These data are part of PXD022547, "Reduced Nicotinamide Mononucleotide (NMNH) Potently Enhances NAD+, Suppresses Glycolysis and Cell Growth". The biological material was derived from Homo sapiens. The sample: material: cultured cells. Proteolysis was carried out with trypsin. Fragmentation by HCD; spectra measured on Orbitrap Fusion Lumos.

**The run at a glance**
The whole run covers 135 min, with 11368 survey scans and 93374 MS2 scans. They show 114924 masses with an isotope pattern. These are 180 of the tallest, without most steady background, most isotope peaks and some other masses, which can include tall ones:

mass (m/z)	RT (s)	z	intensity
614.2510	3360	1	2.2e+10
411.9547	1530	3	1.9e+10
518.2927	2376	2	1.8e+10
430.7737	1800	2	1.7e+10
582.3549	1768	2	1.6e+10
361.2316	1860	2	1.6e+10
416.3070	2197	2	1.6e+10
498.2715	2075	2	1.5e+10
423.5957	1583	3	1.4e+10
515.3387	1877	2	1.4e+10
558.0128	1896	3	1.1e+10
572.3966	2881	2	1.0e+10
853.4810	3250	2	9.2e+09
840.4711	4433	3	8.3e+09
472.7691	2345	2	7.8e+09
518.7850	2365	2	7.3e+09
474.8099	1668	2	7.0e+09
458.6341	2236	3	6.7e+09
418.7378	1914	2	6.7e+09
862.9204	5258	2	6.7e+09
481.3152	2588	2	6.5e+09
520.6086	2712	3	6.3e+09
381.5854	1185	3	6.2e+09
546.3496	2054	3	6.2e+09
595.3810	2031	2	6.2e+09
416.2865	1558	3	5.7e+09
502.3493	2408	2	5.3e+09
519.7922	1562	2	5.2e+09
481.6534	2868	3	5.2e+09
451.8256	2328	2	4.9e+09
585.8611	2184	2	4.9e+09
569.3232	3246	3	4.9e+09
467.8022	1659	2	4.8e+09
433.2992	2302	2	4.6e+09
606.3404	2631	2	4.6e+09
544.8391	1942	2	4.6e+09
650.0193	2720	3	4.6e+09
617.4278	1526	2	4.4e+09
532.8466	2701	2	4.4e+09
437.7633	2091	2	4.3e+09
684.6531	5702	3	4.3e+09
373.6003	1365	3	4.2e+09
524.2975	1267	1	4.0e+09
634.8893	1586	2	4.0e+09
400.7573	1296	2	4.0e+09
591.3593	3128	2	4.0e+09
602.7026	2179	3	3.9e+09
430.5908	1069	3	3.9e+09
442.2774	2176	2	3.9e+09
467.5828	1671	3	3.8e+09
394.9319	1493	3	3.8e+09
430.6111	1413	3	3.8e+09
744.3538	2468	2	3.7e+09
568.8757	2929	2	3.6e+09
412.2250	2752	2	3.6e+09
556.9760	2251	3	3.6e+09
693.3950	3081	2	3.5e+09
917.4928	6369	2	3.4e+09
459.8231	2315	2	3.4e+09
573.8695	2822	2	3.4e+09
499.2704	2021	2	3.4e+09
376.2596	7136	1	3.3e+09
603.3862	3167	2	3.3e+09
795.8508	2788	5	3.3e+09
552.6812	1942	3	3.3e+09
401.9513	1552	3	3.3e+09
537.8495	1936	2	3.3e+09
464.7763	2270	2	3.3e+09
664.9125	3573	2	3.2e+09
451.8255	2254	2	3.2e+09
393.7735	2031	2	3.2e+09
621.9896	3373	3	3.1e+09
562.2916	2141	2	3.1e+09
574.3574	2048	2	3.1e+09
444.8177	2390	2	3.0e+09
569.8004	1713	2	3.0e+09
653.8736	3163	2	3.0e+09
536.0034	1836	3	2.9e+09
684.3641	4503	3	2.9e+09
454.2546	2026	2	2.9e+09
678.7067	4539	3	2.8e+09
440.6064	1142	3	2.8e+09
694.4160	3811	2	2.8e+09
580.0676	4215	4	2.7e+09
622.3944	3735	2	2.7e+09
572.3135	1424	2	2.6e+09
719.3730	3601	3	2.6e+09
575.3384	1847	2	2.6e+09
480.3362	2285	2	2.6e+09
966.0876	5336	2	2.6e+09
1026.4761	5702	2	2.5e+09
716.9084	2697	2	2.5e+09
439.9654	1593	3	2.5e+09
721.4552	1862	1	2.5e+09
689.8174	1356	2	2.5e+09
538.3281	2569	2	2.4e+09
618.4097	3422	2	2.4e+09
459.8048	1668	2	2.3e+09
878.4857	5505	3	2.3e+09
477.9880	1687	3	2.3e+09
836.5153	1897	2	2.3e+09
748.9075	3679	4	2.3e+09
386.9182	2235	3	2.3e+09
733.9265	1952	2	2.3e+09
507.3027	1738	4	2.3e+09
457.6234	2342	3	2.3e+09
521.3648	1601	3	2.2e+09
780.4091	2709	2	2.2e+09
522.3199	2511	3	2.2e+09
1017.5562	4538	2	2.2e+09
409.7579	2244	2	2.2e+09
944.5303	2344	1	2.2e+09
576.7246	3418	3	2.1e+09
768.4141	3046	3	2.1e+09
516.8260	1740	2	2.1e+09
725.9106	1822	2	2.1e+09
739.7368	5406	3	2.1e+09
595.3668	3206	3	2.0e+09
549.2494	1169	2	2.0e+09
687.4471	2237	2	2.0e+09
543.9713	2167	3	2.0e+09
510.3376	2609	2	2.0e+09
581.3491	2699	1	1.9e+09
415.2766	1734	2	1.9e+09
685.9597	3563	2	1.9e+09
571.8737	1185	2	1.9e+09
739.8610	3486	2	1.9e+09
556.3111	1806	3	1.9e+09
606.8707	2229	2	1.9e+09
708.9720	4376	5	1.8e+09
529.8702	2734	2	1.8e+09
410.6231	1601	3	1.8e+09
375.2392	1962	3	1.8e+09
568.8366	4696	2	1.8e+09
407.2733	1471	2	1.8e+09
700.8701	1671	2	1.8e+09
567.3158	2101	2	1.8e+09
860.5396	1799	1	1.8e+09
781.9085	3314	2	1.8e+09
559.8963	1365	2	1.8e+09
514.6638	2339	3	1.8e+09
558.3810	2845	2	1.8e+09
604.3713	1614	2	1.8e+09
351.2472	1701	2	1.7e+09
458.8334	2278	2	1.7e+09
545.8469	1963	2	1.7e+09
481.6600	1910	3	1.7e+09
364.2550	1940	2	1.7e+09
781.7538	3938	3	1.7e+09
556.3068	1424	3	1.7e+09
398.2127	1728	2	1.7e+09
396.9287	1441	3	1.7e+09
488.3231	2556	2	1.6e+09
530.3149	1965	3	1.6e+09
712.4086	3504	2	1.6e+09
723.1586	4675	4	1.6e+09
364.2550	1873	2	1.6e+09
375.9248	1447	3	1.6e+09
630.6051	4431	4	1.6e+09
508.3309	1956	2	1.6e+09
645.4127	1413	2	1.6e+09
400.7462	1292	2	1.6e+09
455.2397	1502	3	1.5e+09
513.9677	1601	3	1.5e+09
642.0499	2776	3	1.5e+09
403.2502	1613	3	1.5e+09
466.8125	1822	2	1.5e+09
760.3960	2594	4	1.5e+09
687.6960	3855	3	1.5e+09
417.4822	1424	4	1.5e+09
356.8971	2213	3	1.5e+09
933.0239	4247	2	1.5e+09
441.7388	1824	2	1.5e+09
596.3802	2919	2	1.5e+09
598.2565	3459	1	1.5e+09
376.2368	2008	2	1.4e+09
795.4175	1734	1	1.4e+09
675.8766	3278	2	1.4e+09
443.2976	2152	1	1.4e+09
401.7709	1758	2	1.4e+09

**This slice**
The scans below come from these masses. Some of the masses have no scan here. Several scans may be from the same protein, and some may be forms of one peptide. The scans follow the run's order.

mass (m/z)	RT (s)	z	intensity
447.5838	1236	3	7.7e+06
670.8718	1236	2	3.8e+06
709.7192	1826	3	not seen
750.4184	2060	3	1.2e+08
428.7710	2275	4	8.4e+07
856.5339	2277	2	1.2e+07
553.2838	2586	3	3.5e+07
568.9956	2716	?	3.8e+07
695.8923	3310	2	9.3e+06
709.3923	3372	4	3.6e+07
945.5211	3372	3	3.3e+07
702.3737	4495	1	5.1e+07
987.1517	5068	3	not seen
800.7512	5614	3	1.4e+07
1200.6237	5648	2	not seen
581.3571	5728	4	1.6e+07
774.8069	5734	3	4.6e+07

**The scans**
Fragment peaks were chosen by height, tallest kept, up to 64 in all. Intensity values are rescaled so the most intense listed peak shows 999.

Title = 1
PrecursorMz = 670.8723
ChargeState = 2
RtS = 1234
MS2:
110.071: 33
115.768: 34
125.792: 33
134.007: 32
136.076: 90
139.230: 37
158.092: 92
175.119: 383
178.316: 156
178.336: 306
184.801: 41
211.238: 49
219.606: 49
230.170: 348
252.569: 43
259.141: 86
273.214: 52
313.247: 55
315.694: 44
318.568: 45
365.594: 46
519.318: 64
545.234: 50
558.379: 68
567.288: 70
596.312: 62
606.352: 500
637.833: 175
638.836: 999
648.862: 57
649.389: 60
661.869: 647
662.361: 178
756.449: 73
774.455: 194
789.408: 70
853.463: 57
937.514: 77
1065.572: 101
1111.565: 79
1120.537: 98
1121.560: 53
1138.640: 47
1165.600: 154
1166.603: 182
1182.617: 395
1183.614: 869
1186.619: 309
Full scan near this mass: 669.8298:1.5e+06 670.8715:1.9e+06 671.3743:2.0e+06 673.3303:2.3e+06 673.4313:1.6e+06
Putative peptide: ESSLK(tmt)YQTR [0.99]
Interpreted peaks: y1+ at 175.119, y4+ at 567.288, y6++ at 519.318, y8++ at 606.352, b5+ at 774.455, b6+ at 937.514, b7+ at 1065.572, y1-NH3+ at 158.092, y2-NH3+ at 259.141, b5-H2O+ at 756.449, parent-H2O++ at 661.869, parent-NH3++ at 662.361, internal SLK(tmt) at 558.379, internal K(tmt)YQ at 649.389, imm. Y at 136.076, cleaved tag at 230.170

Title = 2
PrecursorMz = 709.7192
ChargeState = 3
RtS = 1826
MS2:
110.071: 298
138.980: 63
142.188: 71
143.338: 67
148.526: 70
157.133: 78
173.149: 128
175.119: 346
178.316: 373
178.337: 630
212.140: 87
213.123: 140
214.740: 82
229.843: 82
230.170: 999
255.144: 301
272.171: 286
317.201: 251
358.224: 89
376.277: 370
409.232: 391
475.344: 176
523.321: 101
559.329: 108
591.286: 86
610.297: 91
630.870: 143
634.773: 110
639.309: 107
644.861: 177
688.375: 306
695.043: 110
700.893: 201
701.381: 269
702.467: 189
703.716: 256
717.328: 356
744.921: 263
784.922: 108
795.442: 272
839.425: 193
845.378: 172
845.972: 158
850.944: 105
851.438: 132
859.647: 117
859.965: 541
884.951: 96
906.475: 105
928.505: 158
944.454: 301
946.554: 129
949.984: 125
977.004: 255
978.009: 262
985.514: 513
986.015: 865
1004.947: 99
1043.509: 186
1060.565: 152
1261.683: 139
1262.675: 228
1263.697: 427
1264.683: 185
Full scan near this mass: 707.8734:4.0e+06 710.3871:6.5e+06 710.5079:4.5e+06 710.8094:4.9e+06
Putative peptide: (tmt)-SLEEK(tmt)NESLTEHPR [0.99]
Interpreted peaks: y1+ at 175.119, y2+ at 272.171, y3+ at 409.232, y5+ at 639.309, y7+ at 839.425, y11++ at 784.922, b1+ at 317.201, b3+ at 559.329, b4+ at 688.375, b5++ at 523.321, b7++ at 644.861, b9++ at 744.921, b10++ at 795.442, b11++ at 859.965, b12++ at 928.505, b13++ at 977.004, y2-NH3+ at 255.144, b11-H2O++ at 850.944, b11-NH3++ at 851.438, parent-H2O+++ at 703.716, imm. H at 110.071, cleaved tag at 230.170

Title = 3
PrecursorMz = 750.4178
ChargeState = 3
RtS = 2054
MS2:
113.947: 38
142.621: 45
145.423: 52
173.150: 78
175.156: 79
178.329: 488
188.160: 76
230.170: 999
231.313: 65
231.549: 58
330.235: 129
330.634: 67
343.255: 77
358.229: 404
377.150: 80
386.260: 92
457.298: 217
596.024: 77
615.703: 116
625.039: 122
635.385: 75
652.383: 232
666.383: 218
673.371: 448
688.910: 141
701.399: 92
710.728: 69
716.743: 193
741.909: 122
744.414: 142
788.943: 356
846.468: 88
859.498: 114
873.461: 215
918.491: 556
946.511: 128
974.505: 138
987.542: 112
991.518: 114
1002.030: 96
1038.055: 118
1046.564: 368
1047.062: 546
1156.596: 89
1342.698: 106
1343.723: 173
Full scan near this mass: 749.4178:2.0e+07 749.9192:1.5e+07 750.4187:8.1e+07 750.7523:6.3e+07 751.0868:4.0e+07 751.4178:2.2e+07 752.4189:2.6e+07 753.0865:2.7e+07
Putative peptide: (tmt)-QVTDAETK(tmt)PK(tmt)SPC(cam)T [0.99]
Interpreted peaks: y3+ at 377.150, y6+ at 918.491, y8++ at 688.910, y10++ at 788.943, y11++ at 846.468, y13++ at 946.511, b1+ at 358.229, b2+ at 457.298, b4+ at 673.371, b5+ at 744.414, b6+ at 873.461, b7+ at 974.505, b8++ at 666.383, a1+ at 330.235, cleaved tag at 230.170

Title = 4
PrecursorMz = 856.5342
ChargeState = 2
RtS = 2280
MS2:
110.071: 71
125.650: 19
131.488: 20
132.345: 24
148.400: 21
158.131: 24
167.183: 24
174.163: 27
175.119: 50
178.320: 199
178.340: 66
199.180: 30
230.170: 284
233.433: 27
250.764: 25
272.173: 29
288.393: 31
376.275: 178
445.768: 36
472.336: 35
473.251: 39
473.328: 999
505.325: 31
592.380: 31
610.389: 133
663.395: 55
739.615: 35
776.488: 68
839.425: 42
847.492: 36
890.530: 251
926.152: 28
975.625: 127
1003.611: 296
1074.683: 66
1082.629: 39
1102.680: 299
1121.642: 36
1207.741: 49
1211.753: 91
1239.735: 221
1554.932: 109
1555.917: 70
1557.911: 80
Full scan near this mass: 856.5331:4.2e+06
Putative peptide: K(tmt)FGTINIVHPK(tmt) [0.60]; (tmt)-KFGTINIVHPK(tmt) [0.35]
Localization is not certain.
Interpreted peaks, assuming the first: y1+ at 376.275, y2+ at 473.328, y3+ at 610.389, y9+ at 1207.741, b2+ at 505.325, b4+ at 663.395, b5+ at 776.488, b6+ at 890.530, b6++ at 445.768, b7+ at 1003.611, b8+ at 1102.680, b9+ at 1239.735, y3-H2O+ at 592.380, a8+ at 1074.683, a9+ at 1211.753, imm. H at 110.071, cleaved tag at 230.170

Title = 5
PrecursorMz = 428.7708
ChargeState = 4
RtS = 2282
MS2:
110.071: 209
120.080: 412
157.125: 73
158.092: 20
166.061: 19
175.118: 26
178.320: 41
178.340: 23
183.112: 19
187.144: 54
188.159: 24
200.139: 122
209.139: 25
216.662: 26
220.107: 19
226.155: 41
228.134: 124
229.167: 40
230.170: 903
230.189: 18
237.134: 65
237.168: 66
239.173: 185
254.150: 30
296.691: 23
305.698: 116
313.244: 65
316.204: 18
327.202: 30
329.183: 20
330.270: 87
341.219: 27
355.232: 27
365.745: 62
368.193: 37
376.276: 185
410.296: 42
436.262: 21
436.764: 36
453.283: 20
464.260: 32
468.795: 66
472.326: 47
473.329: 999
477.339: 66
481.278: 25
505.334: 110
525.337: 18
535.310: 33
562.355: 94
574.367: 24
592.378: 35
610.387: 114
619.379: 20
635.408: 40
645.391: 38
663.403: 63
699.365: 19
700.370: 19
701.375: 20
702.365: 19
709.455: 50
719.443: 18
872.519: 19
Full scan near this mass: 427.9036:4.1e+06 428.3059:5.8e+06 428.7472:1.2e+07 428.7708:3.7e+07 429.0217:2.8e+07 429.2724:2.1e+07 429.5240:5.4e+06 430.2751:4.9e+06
Putative peptide: K(tmt)FGTINIVHPK(tmt) [0.90]
Interpreted peaks: y1+ at 376.276, y2+ at 473.329, y2++ at 237.168, y3+ at 610.387, y3++ at 305.698, y4+ at 709.455, y4++ at 355.232, y6++ at 468.795, y7++ at 525.337, b2+ at 505.334, b3+ at 562.355, b4+ at 663.403, y3-H2O+ at 592.378, b4-H2O+ at 645.391, b6-H2O+ at 872.519, b6-H2O++ at 436.764, a1+ at 330.270, a2+ at 477.339, a4+ at 635.408, internal IN-CO at 200.139, internal VH-CO at 209.139, internal IN at 228.134, internal VH at 237.134, internal NIV at 327.202, internal TIN at 329.183, internal INI at 341.219, internal NIVH at 464.260, imm. H at 110.071, imm. F at 120.080, cleaved tag at 230.170

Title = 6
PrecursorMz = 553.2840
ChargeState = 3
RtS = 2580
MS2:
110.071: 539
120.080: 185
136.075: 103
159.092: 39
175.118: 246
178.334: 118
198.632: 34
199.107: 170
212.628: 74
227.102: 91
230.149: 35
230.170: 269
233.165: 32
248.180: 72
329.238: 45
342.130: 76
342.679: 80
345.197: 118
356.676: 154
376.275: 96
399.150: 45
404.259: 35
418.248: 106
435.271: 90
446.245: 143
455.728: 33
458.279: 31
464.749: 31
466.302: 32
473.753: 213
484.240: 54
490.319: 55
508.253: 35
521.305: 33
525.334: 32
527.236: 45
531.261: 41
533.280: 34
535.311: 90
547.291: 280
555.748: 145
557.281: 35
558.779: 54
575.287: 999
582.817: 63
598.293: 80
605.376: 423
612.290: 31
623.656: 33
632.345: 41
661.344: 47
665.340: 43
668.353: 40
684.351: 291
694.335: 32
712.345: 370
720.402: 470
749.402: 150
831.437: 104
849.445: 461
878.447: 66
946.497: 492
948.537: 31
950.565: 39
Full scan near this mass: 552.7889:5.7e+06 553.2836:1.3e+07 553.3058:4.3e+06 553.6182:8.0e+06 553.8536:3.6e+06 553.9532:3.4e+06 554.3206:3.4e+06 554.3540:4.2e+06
Putative peptide: (tmt)-DTEHPEDGIFIR [0.99]
Interpreted peaks: y1+ at 175.118, y3+ at 435.271, y5+ at 605.376, y6+ at 720.402, y7+ at 849.445, y8+ at 946.497, y8++ at 473.753, b1+ at 345.197, b2+ at 446.245, b3+ at 575.287, b4+ at 712.345, b4++ at 356.676, b7++ at 527.236, b8++ at 555.748, b9++ at 612.290, y7-H2O+ at 831.437, y8-H2O++ at 464.749, y9-H2O++ at 533.280, y10-NH3++ at 598.293, b3-H2O+ at 557.281, b4-H2O+ at 694.335, a2+ at 418.248, a4+ at 684.351, internal PE-CO at 199.107, internal PE at 227.102, internal PED at 342.130, internal PEDG at 399.150, imm. H at 110.071, imm. F at 120.080, cleaved tag at 230.170

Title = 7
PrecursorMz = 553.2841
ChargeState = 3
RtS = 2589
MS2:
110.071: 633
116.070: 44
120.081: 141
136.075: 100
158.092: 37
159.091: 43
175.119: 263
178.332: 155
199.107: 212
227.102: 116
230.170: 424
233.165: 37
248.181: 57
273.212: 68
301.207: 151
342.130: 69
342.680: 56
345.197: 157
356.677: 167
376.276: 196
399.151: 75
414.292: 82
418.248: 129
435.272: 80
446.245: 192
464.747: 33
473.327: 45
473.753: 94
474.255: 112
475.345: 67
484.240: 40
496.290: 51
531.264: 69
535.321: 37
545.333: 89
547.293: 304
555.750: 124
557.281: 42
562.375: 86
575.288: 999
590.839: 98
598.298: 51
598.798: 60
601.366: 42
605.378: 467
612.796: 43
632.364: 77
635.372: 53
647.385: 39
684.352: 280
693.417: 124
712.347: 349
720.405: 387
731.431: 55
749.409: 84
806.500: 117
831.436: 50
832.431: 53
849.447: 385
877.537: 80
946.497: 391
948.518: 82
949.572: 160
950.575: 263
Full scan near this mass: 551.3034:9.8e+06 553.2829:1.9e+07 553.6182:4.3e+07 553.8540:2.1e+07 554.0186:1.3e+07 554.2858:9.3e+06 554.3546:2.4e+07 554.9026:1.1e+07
Same precursor as scan 6 and at about the same time. Shared peaks include that scan's b8++, y1+, y3+, y5+, y6+, y7+, y8+ and y8++.
Putative peptide: (tmt)-DTEHPEDGIFIR [0.99]
Interpreted peaks: y1+ at 175.119, y3+ at 435.272, y5+ at 605.378, y6+ at 720.405, y7+ at 849.447, y8+ at 946.497, y8++ at 473.753, b1+ at 345.197, b2+ at 446.245, b3+ at 575.288, b4+ at 712.347, b4++ at 356.677, b8++ at 555.750, y1-NH3+ at 158.092, y7-H2O+ at 831.436, y8-H2O++ at 464.747, b3-H2O+ at 557.281, a2+ at 418.248, a3+ at 547.293, a4+ at 684.352, internal PE-CO at 199.107, internal PE at 227.102, internal PED at 342.130, internal PEDG at 399.151, imm. H at 110.071, imm. F at 120.081, cleaved tag at 230.170, y8++ iso1 at 474.255

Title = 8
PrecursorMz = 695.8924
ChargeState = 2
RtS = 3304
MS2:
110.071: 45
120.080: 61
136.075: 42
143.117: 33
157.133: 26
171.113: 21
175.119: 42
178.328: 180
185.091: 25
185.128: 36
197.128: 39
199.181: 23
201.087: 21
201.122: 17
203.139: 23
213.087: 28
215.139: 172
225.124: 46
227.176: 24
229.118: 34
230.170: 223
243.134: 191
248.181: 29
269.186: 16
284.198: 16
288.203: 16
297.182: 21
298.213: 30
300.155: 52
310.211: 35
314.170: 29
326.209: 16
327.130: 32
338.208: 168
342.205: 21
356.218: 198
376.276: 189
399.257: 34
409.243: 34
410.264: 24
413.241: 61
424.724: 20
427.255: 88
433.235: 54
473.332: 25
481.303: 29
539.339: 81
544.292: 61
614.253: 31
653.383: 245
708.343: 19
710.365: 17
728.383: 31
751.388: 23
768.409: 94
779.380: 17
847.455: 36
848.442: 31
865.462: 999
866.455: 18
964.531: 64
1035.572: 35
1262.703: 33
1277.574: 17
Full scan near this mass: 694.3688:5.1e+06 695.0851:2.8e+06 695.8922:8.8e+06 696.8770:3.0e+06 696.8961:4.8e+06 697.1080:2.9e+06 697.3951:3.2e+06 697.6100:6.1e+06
Putative peptide: ELLAVPDNYK(tmt) [0.99]
Interpreted peaks: y1+ at 376.276, y2+ at 539.339, y3+ at 653.383, y4+ at 768.409, y5+ at 865.462, y5++ at 433.235, y6+ at 964.531, y7+ at 1035.572, b2+ at 243.134, b3+ at 356.218, b4+ at 427.255, y4-NH3+ at 751.388, y5-H2O+ at 847.455, y5-NH3+ at 848.442, y5-NH3++ at 424.724, b2-H2O+ at 225.124, b3-H2O+ at 338.208, b4-H2O+ at 409.243, a2+ at 215.139, a4+ at 399.257, internal AV-CO at 143.117, internal LA-CO at 157.133, internal AV at 171.113, internal PD-CO at 185.091, internal LA at 185.128, internal VP at 197.128, internal LL-CO at 199.181, internal PD at 213.087, internal LL at 227.176, internal LAV at 284.198, internal LLA at 298.213, internal PDN at 327.130, imm. Y at 136.075, cleaved tag at 230.170

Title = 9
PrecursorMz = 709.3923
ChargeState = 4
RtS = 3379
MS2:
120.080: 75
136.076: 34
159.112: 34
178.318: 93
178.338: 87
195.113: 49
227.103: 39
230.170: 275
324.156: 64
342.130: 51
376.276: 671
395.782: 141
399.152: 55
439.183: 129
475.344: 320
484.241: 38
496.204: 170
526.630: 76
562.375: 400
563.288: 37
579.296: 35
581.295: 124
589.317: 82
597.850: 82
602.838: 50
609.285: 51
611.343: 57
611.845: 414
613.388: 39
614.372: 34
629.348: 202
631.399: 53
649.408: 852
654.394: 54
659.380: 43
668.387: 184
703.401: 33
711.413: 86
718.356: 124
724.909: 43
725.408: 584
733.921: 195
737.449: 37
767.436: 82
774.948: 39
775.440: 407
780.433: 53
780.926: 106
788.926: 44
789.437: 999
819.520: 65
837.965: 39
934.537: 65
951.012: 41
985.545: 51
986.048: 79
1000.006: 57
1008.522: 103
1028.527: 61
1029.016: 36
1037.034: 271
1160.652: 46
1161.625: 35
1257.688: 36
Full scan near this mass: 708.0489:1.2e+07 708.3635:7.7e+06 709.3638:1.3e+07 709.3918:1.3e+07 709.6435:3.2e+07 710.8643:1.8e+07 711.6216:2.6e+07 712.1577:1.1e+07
Putative peptide: (tmt)-TGSNEFK(tmt)LNQPPEDGISSVK(tmt) [0.99]
Interpreted peaks: y1+ at 376.276, y2+ at 475.344, y3+ at 562.375, y4+ at 649.408, y6+ at 819.520, y7+ at 934.537, y10+ at 1257.688, y10++ at 629.348, b4+ at 589.317, b5+ at 718.356, b7++ at 611.845, b8++ at 668.387, b9++ at 725.408, b10++ at 789.437, b11++ at 837.965, b13++ at 951.012, b14++ at 1008.522, b15++ at 1037.034, y4-H2O+ at 631.399, b7-H2O++ at 602.838, b8-H2O++ at 659.380, b10-H2O++ at 780.433, b10-NH3++ at 780.926, b14-NH3++ at 1000.006, b15-NH3++ at 1028.527, internal PP at 195.113, internal PE at 227.103, internal PPE at 324.156, internal PED at 342.130, internal PEDG at 399.152, internal PPED at 439.183, internal PPEDG at 496.204, internal PPEDGI at 609.285, imm. F at 120.080, cleaved tag at 230.170

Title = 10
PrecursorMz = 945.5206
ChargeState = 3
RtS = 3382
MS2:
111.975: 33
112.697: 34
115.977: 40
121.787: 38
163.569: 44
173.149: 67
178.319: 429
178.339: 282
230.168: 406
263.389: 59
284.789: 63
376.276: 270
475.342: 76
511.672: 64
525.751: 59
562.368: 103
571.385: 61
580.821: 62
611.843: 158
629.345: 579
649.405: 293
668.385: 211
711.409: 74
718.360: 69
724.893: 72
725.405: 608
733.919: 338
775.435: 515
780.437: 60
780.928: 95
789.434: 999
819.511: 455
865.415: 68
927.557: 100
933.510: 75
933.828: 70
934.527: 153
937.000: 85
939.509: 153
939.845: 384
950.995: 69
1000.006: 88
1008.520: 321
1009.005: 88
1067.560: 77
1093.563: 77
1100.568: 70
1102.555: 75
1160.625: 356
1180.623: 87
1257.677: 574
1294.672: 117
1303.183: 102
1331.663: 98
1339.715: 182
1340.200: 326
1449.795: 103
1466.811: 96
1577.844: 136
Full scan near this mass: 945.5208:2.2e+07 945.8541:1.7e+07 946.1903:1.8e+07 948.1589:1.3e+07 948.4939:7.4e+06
The same neutral mass as scan 9, in a different charge state and at about the same time. Recurring here: that scan's y1+, y2+, y3+, y4+, y6+, y7+, y10+ and y10++.
Putative peptide: (tmt)-TGSNEFK(tmt)LNQPPEDGISSVK(tmt) [0.99]
Interpreted peaks: y1+ at 376.276, y2+ at 475.342, y3+ at 562.368, y4+ at 649.405, y6+ at 819.511, y7+ at 934.527, y9+ at 1160.625, y9++ at 580.821, y10+ at 1257.677, y10++ at 629.345, b5+ at 718.360, b6+ at 865.415, b7++ at 611.843, b8++ at 668.385, b9+ at 1449.795, b9++ at 725.405, b10+ at 1577.844, b10++ at 789.434, b13++ at 950.995, b14++ at 1008.520, b16++ at 1093.563, b18++ at 1180.623, b10-H2O++ at 780.437, b10-NH3++ at 780.928, b14-NH3++ at 1000.006, parent-H2O+++ at 939.509, parent-NH3+++ at 939.845, cleaved tag at 230.168

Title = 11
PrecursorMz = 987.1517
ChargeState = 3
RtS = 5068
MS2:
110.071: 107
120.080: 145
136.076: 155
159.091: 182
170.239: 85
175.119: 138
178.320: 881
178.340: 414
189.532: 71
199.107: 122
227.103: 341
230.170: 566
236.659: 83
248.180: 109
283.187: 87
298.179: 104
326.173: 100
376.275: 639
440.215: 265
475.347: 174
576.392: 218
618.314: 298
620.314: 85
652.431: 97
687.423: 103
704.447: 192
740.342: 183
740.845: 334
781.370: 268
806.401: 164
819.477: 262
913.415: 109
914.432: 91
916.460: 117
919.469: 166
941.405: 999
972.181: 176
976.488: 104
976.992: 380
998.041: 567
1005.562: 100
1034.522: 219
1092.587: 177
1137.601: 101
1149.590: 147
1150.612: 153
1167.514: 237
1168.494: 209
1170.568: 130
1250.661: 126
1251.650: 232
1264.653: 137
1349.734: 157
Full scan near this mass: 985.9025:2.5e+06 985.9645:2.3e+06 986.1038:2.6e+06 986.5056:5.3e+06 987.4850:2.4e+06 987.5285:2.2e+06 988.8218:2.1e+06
Putative peptide: (tmt)-C(cam)VEYC(cam)PEVNVMVTGSWDQTVK(tmt) [0.99]
Interpreted peaks: y1+ at 376.275, y2+ at 475.347, y3+ at 576.392, y4+ at 704.447, y5+ at 819.477, y6+ at 1005.562, y7+ at 1092.587, y8+ at 1149.590, y9+ at 1250.661, y10+ at 1349.734, b3+ at 618.314, b4+ at 781.370, b5+ at 941.405, b7+ at 1167.514, y4-NH3+ at 687.423, a5+ at 913.415, internal PEV at 326.173, internal PEVN at 440.215, imm. Y at 136.076, imm. W at 159.091, cleaved tag at 230.170

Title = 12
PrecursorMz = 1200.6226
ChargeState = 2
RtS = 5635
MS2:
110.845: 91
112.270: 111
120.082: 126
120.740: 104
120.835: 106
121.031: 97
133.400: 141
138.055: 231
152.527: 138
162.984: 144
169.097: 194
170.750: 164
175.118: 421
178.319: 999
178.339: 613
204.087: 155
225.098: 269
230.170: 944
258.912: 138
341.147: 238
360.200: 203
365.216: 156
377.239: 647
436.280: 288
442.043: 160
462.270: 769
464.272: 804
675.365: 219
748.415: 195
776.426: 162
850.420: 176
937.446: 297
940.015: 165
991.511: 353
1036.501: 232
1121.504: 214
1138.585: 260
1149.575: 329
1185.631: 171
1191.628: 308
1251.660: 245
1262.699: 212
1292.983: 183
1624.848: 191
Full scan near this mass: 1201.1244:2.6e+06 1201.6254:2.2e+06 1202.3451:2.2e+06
Putative peptide: (tmt)-FSPNTSQFLLVSSWDTSVR [0.99]
Interpreted peaks: y1+ at 175.118, y4+ at 462.270, y7+ at 850.420, y8+ at 937.446, y9+ at 1036.501, y10+ at 1149.575, y11+ at 1262.699, y14+ at 1624.848, b1+ at 377.239, b2+ at 464.272, b4+ at 675.365, b5+ at 776.426, b7+ at 991.511, b8+ at 1138.585, b9+ at 1251.660, a2+ at 436.280, parent-H2O++ at 1191.628, imm. F at 120.082, cleaved tag at 230.170

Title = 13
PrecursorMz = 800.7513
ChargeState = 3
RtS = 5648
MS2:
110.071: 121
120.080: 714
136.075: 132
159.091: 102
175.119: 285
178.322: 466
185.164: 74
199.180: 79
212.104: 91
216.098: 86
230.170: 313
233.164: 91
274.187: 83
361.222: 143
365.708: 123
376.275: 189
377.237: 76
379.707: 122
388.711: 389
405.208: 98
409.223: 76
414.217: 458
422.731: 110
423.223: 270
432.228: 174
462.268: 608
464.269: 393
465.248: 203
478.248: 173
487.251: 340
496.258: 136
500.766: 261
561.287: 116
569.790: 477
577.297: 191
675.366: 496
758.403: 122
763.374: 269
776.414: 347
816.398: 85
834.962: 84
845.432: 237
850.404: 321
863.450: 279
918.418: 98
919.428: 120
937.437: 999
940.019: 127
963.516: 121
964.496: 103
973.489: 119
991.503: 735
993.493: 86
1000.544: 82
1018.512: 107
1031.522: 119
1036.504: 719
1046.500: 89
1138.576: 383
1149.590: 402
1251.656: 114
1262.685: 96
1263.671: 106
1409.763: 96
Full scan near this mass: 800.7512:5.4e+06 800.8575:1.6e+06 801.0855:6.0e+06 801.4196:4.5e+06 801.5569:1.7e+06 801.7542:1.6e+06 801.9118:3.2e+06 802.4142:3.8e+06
Same neutral mass as scan 12, at another charge and at about the same time. Recurring here: scan 12's b9+, y1+, y4+, y7+, y8+, y9+, y10+ and y11+.
Putative peptide: (tmt)-FSPNTSQFLLVSSWDTSVR [0.99]
Interpreted peaks: y1+ at 175.119, y2+ at 274.187, y3+ at 361.222, y4+ at 462.268, y5+ at 577.297, y6+ at 763.374, y7+ at 850.404, y8+ at 937.437, y9+ at 1036.504, y10+ at 1149.590, y11+ at 1262.685, b1+ at 377.237, b2+ at 464.269, b4+ at 675.366, b5+ at 776.414, b6+ at 863.450, b7+ at 991.503, b8+ at 1138.576, b9+ at 1251.656, y8-H2O+ at 919.428, b5-H2O+ at 758.403, b6-H2O+ at 845.432, b7-H2O+ at 973.489, a7+ at 963.516, internal PN at 212.104, internal NT at 216.098, imm. F at 120.080, imm. W at 159.091, cleaved tag at 230.170

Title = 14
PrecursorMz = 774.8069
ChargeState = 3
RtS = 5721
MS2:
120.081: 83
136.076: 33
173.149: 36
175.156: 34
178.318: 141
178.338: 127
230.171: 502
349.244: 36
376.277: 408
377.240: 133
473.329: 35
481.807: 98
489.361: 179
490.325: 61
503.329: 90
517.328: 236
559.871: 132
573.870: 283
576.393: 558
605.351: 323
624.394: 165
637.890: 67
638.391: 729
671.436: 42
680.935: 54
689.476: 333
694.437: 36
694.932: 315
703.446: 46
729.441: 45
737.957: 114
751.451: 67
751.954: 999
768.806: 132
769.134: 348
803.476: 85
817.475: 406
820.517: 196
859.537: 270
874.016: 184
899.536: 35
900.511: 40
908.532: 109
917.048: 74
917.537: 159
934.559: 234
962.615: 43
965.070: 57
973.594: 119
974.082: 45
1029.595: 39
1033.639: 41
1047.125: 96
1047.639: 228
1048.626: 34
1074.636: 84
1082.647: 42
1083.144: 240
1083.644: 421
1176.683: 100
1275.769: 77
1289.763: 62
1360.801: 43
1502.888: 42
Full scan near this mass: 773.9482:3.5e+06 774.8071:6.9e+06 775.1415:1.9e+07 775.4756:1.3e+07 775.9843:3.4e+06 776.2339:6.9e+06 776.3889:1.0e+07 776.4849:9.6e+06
Putative peptide: (tmt)-FLDK(tmt)ALELNMLSLK(tmt) [0.99]
Interpreted peaks: y1+ at 376.277, y2+ at 489.361, y3+ at 576.393, y4+ at 689.476, y5+ at 820.517, y6+ at 934.559, y7+ at 1047.639, y8+ at 1176.683, y9+ at 1289.763, y10+ at 1360.801, y11++ at 859.537, y12++ at 917.048, y13++ at 973.594, b1+ at 377.240, b2+ at 490.325, b3+ at 605.351, b4+ at 962.615, b4++ at 481.807, b5+ at 1033.639, b5++ at 517.328, b6++ at 573.870, b7+ at 1275.769, b7++ at 638.391, b8++ at 694.932, b9+ at 1502.888, b9++ at 751.954, b10++ at 817.475, b11++ at 874.016, b12++ at 917.537, b13++ at 974.082, b12-H2O++ at 908.532, b13-H2O++ at 965.070, a1+ at 349.244, parent-H2O+++ at 768.806, parent-NH3+++ at 769.134, imm. F at 120.081, cleaved tag at 230.171

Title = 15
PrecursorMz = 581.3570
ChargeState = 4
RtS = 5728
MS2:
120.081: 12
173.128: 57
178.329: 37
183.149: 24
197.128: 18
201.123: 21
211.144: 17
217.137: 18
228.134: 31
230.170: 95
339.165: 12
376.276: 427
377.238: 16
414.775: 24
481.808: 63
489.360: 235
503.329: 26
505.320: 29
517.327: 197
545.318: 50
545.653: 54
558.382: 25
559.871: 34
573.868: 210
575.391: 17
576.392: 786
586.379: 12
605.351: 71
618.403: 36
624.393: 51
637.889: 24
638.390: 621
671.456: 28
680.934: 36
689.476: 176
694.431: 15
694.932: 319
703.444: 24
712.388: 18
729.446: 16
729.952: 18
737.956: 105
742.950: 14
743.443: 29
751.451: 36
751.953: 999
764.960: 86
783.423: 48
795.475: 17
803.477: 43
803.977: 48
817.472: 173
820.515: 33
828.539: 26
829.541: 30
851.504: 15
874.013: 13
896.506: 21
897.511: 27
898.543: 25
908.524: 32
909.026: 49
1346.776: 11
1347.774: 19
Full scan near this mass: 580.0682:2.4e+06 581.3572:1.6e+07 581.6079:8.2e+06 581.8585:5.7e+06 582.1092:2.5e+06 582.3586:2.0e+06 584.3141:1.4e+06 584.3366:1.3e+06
Same neutral mass as scan 14, at another charge and at about the same time. Recurring here: that scan's b9++, b10++, b11++, y1+, y2+, y3+, y4+ and y5+.
Putative peptide: (tmt)-FLDK(tmt)ALELNMLSLK(tmt) [0.99]
Interpreted peaks: y1+ at 376.276, y2+ at 489.360, y3+ at 576.392, y4+ at 689.476, y5+ at 820.515, b1+ at 377.238, b3+ at 605.351, b4++ at 481.808, b5++ at 517.327, b6++ at 573.868, b7++ at 638.390, b8++ at 694.932, b9++ at 751.953, b10++ at 817.472, b11++ at 874.013, y3-H2O+ at 558.382, b9-H2O++ at 742.950, b9-NH3++ at 743.443, b12-H2O++ at 908.524, b12-NH3++ at 909.026, internal LS-CO at 173.128, internal LS at 201.123, internal LN at 228.134, internal LDK(tmt) at 586.379, imm. F at 120.081, cleaved tag at 230.170

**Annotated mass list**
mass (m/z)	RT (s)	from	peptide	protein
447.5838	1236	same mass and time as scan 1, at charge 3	ESSLK(tmt)YQTR	BUB3
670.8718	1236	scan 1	ESSLK(tmt)YQTR	BUB3
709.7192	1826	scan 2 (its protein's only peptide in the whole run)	(tmt)-SLEEK(tmt)NESLTEHPR	SCAF11 (rests on one peptide)
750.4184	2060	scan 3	(tmt)-QVTDAETK(tmt)PK(tmt)SPC(cam)T	BUB3
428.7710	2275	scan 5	K(tmt)FGTINIVHPK(tmt)	PSAT1
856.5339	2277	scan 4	K(tmt)FGTINIVHPK(tmt) (site uncertain)	PSAT1
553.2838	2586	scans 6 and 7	(tmt)-DTEHPEDGIFIR	BUB3
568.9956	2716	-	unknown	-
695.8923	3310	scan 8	ELLAVPDNYK(tmt)	PSAT1
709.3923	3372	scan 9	(tmt)-TGSNEFK(tmt)LNQPPEDGISSVK(tmt)	BUB3
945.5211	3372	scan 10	(tmt)-TGSNEFK(tmt)LNQPPEDGISSVK(tmt)	BUB3
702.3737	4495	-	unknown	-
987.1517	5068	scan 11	(tmt)-C(cam)VEYC(cam)PEVNVMVTGSWDQTVK(tmt)	BUB3
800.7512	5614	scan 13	(tmt)-FSPNTSQFLLVSSWDTSVR	BUB3
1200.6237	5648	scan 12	(tmt)-FSPNTSQFLLVSSWDTSVR	BUB3
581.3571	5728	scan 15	(tmt)-FLDK(tmt)ALELNMLSLK(tmt)	PSAT1
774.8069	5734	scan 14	(tmt)-FLDK(tmt)ALELNMLSLK(tmt)	PSAT1

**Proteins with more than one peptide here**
- Scans 1, 3, 6, 7, 9, 10, 11, 12 and 13: 6 peptides of Mitotic checkpoint protein BUB3 (BUB3, O43684). These scans cover residues 2-40, 101-121, 175-183 and 303-328 of its 328 residues.
- Scans 4, 5, 8, 14 and 15: 3 peptides of Phosphoserine aminotransferase (PSAT1, Q9Y617). These scans cover residues 62-71, 117-127 and 320-333 of its 370 residues.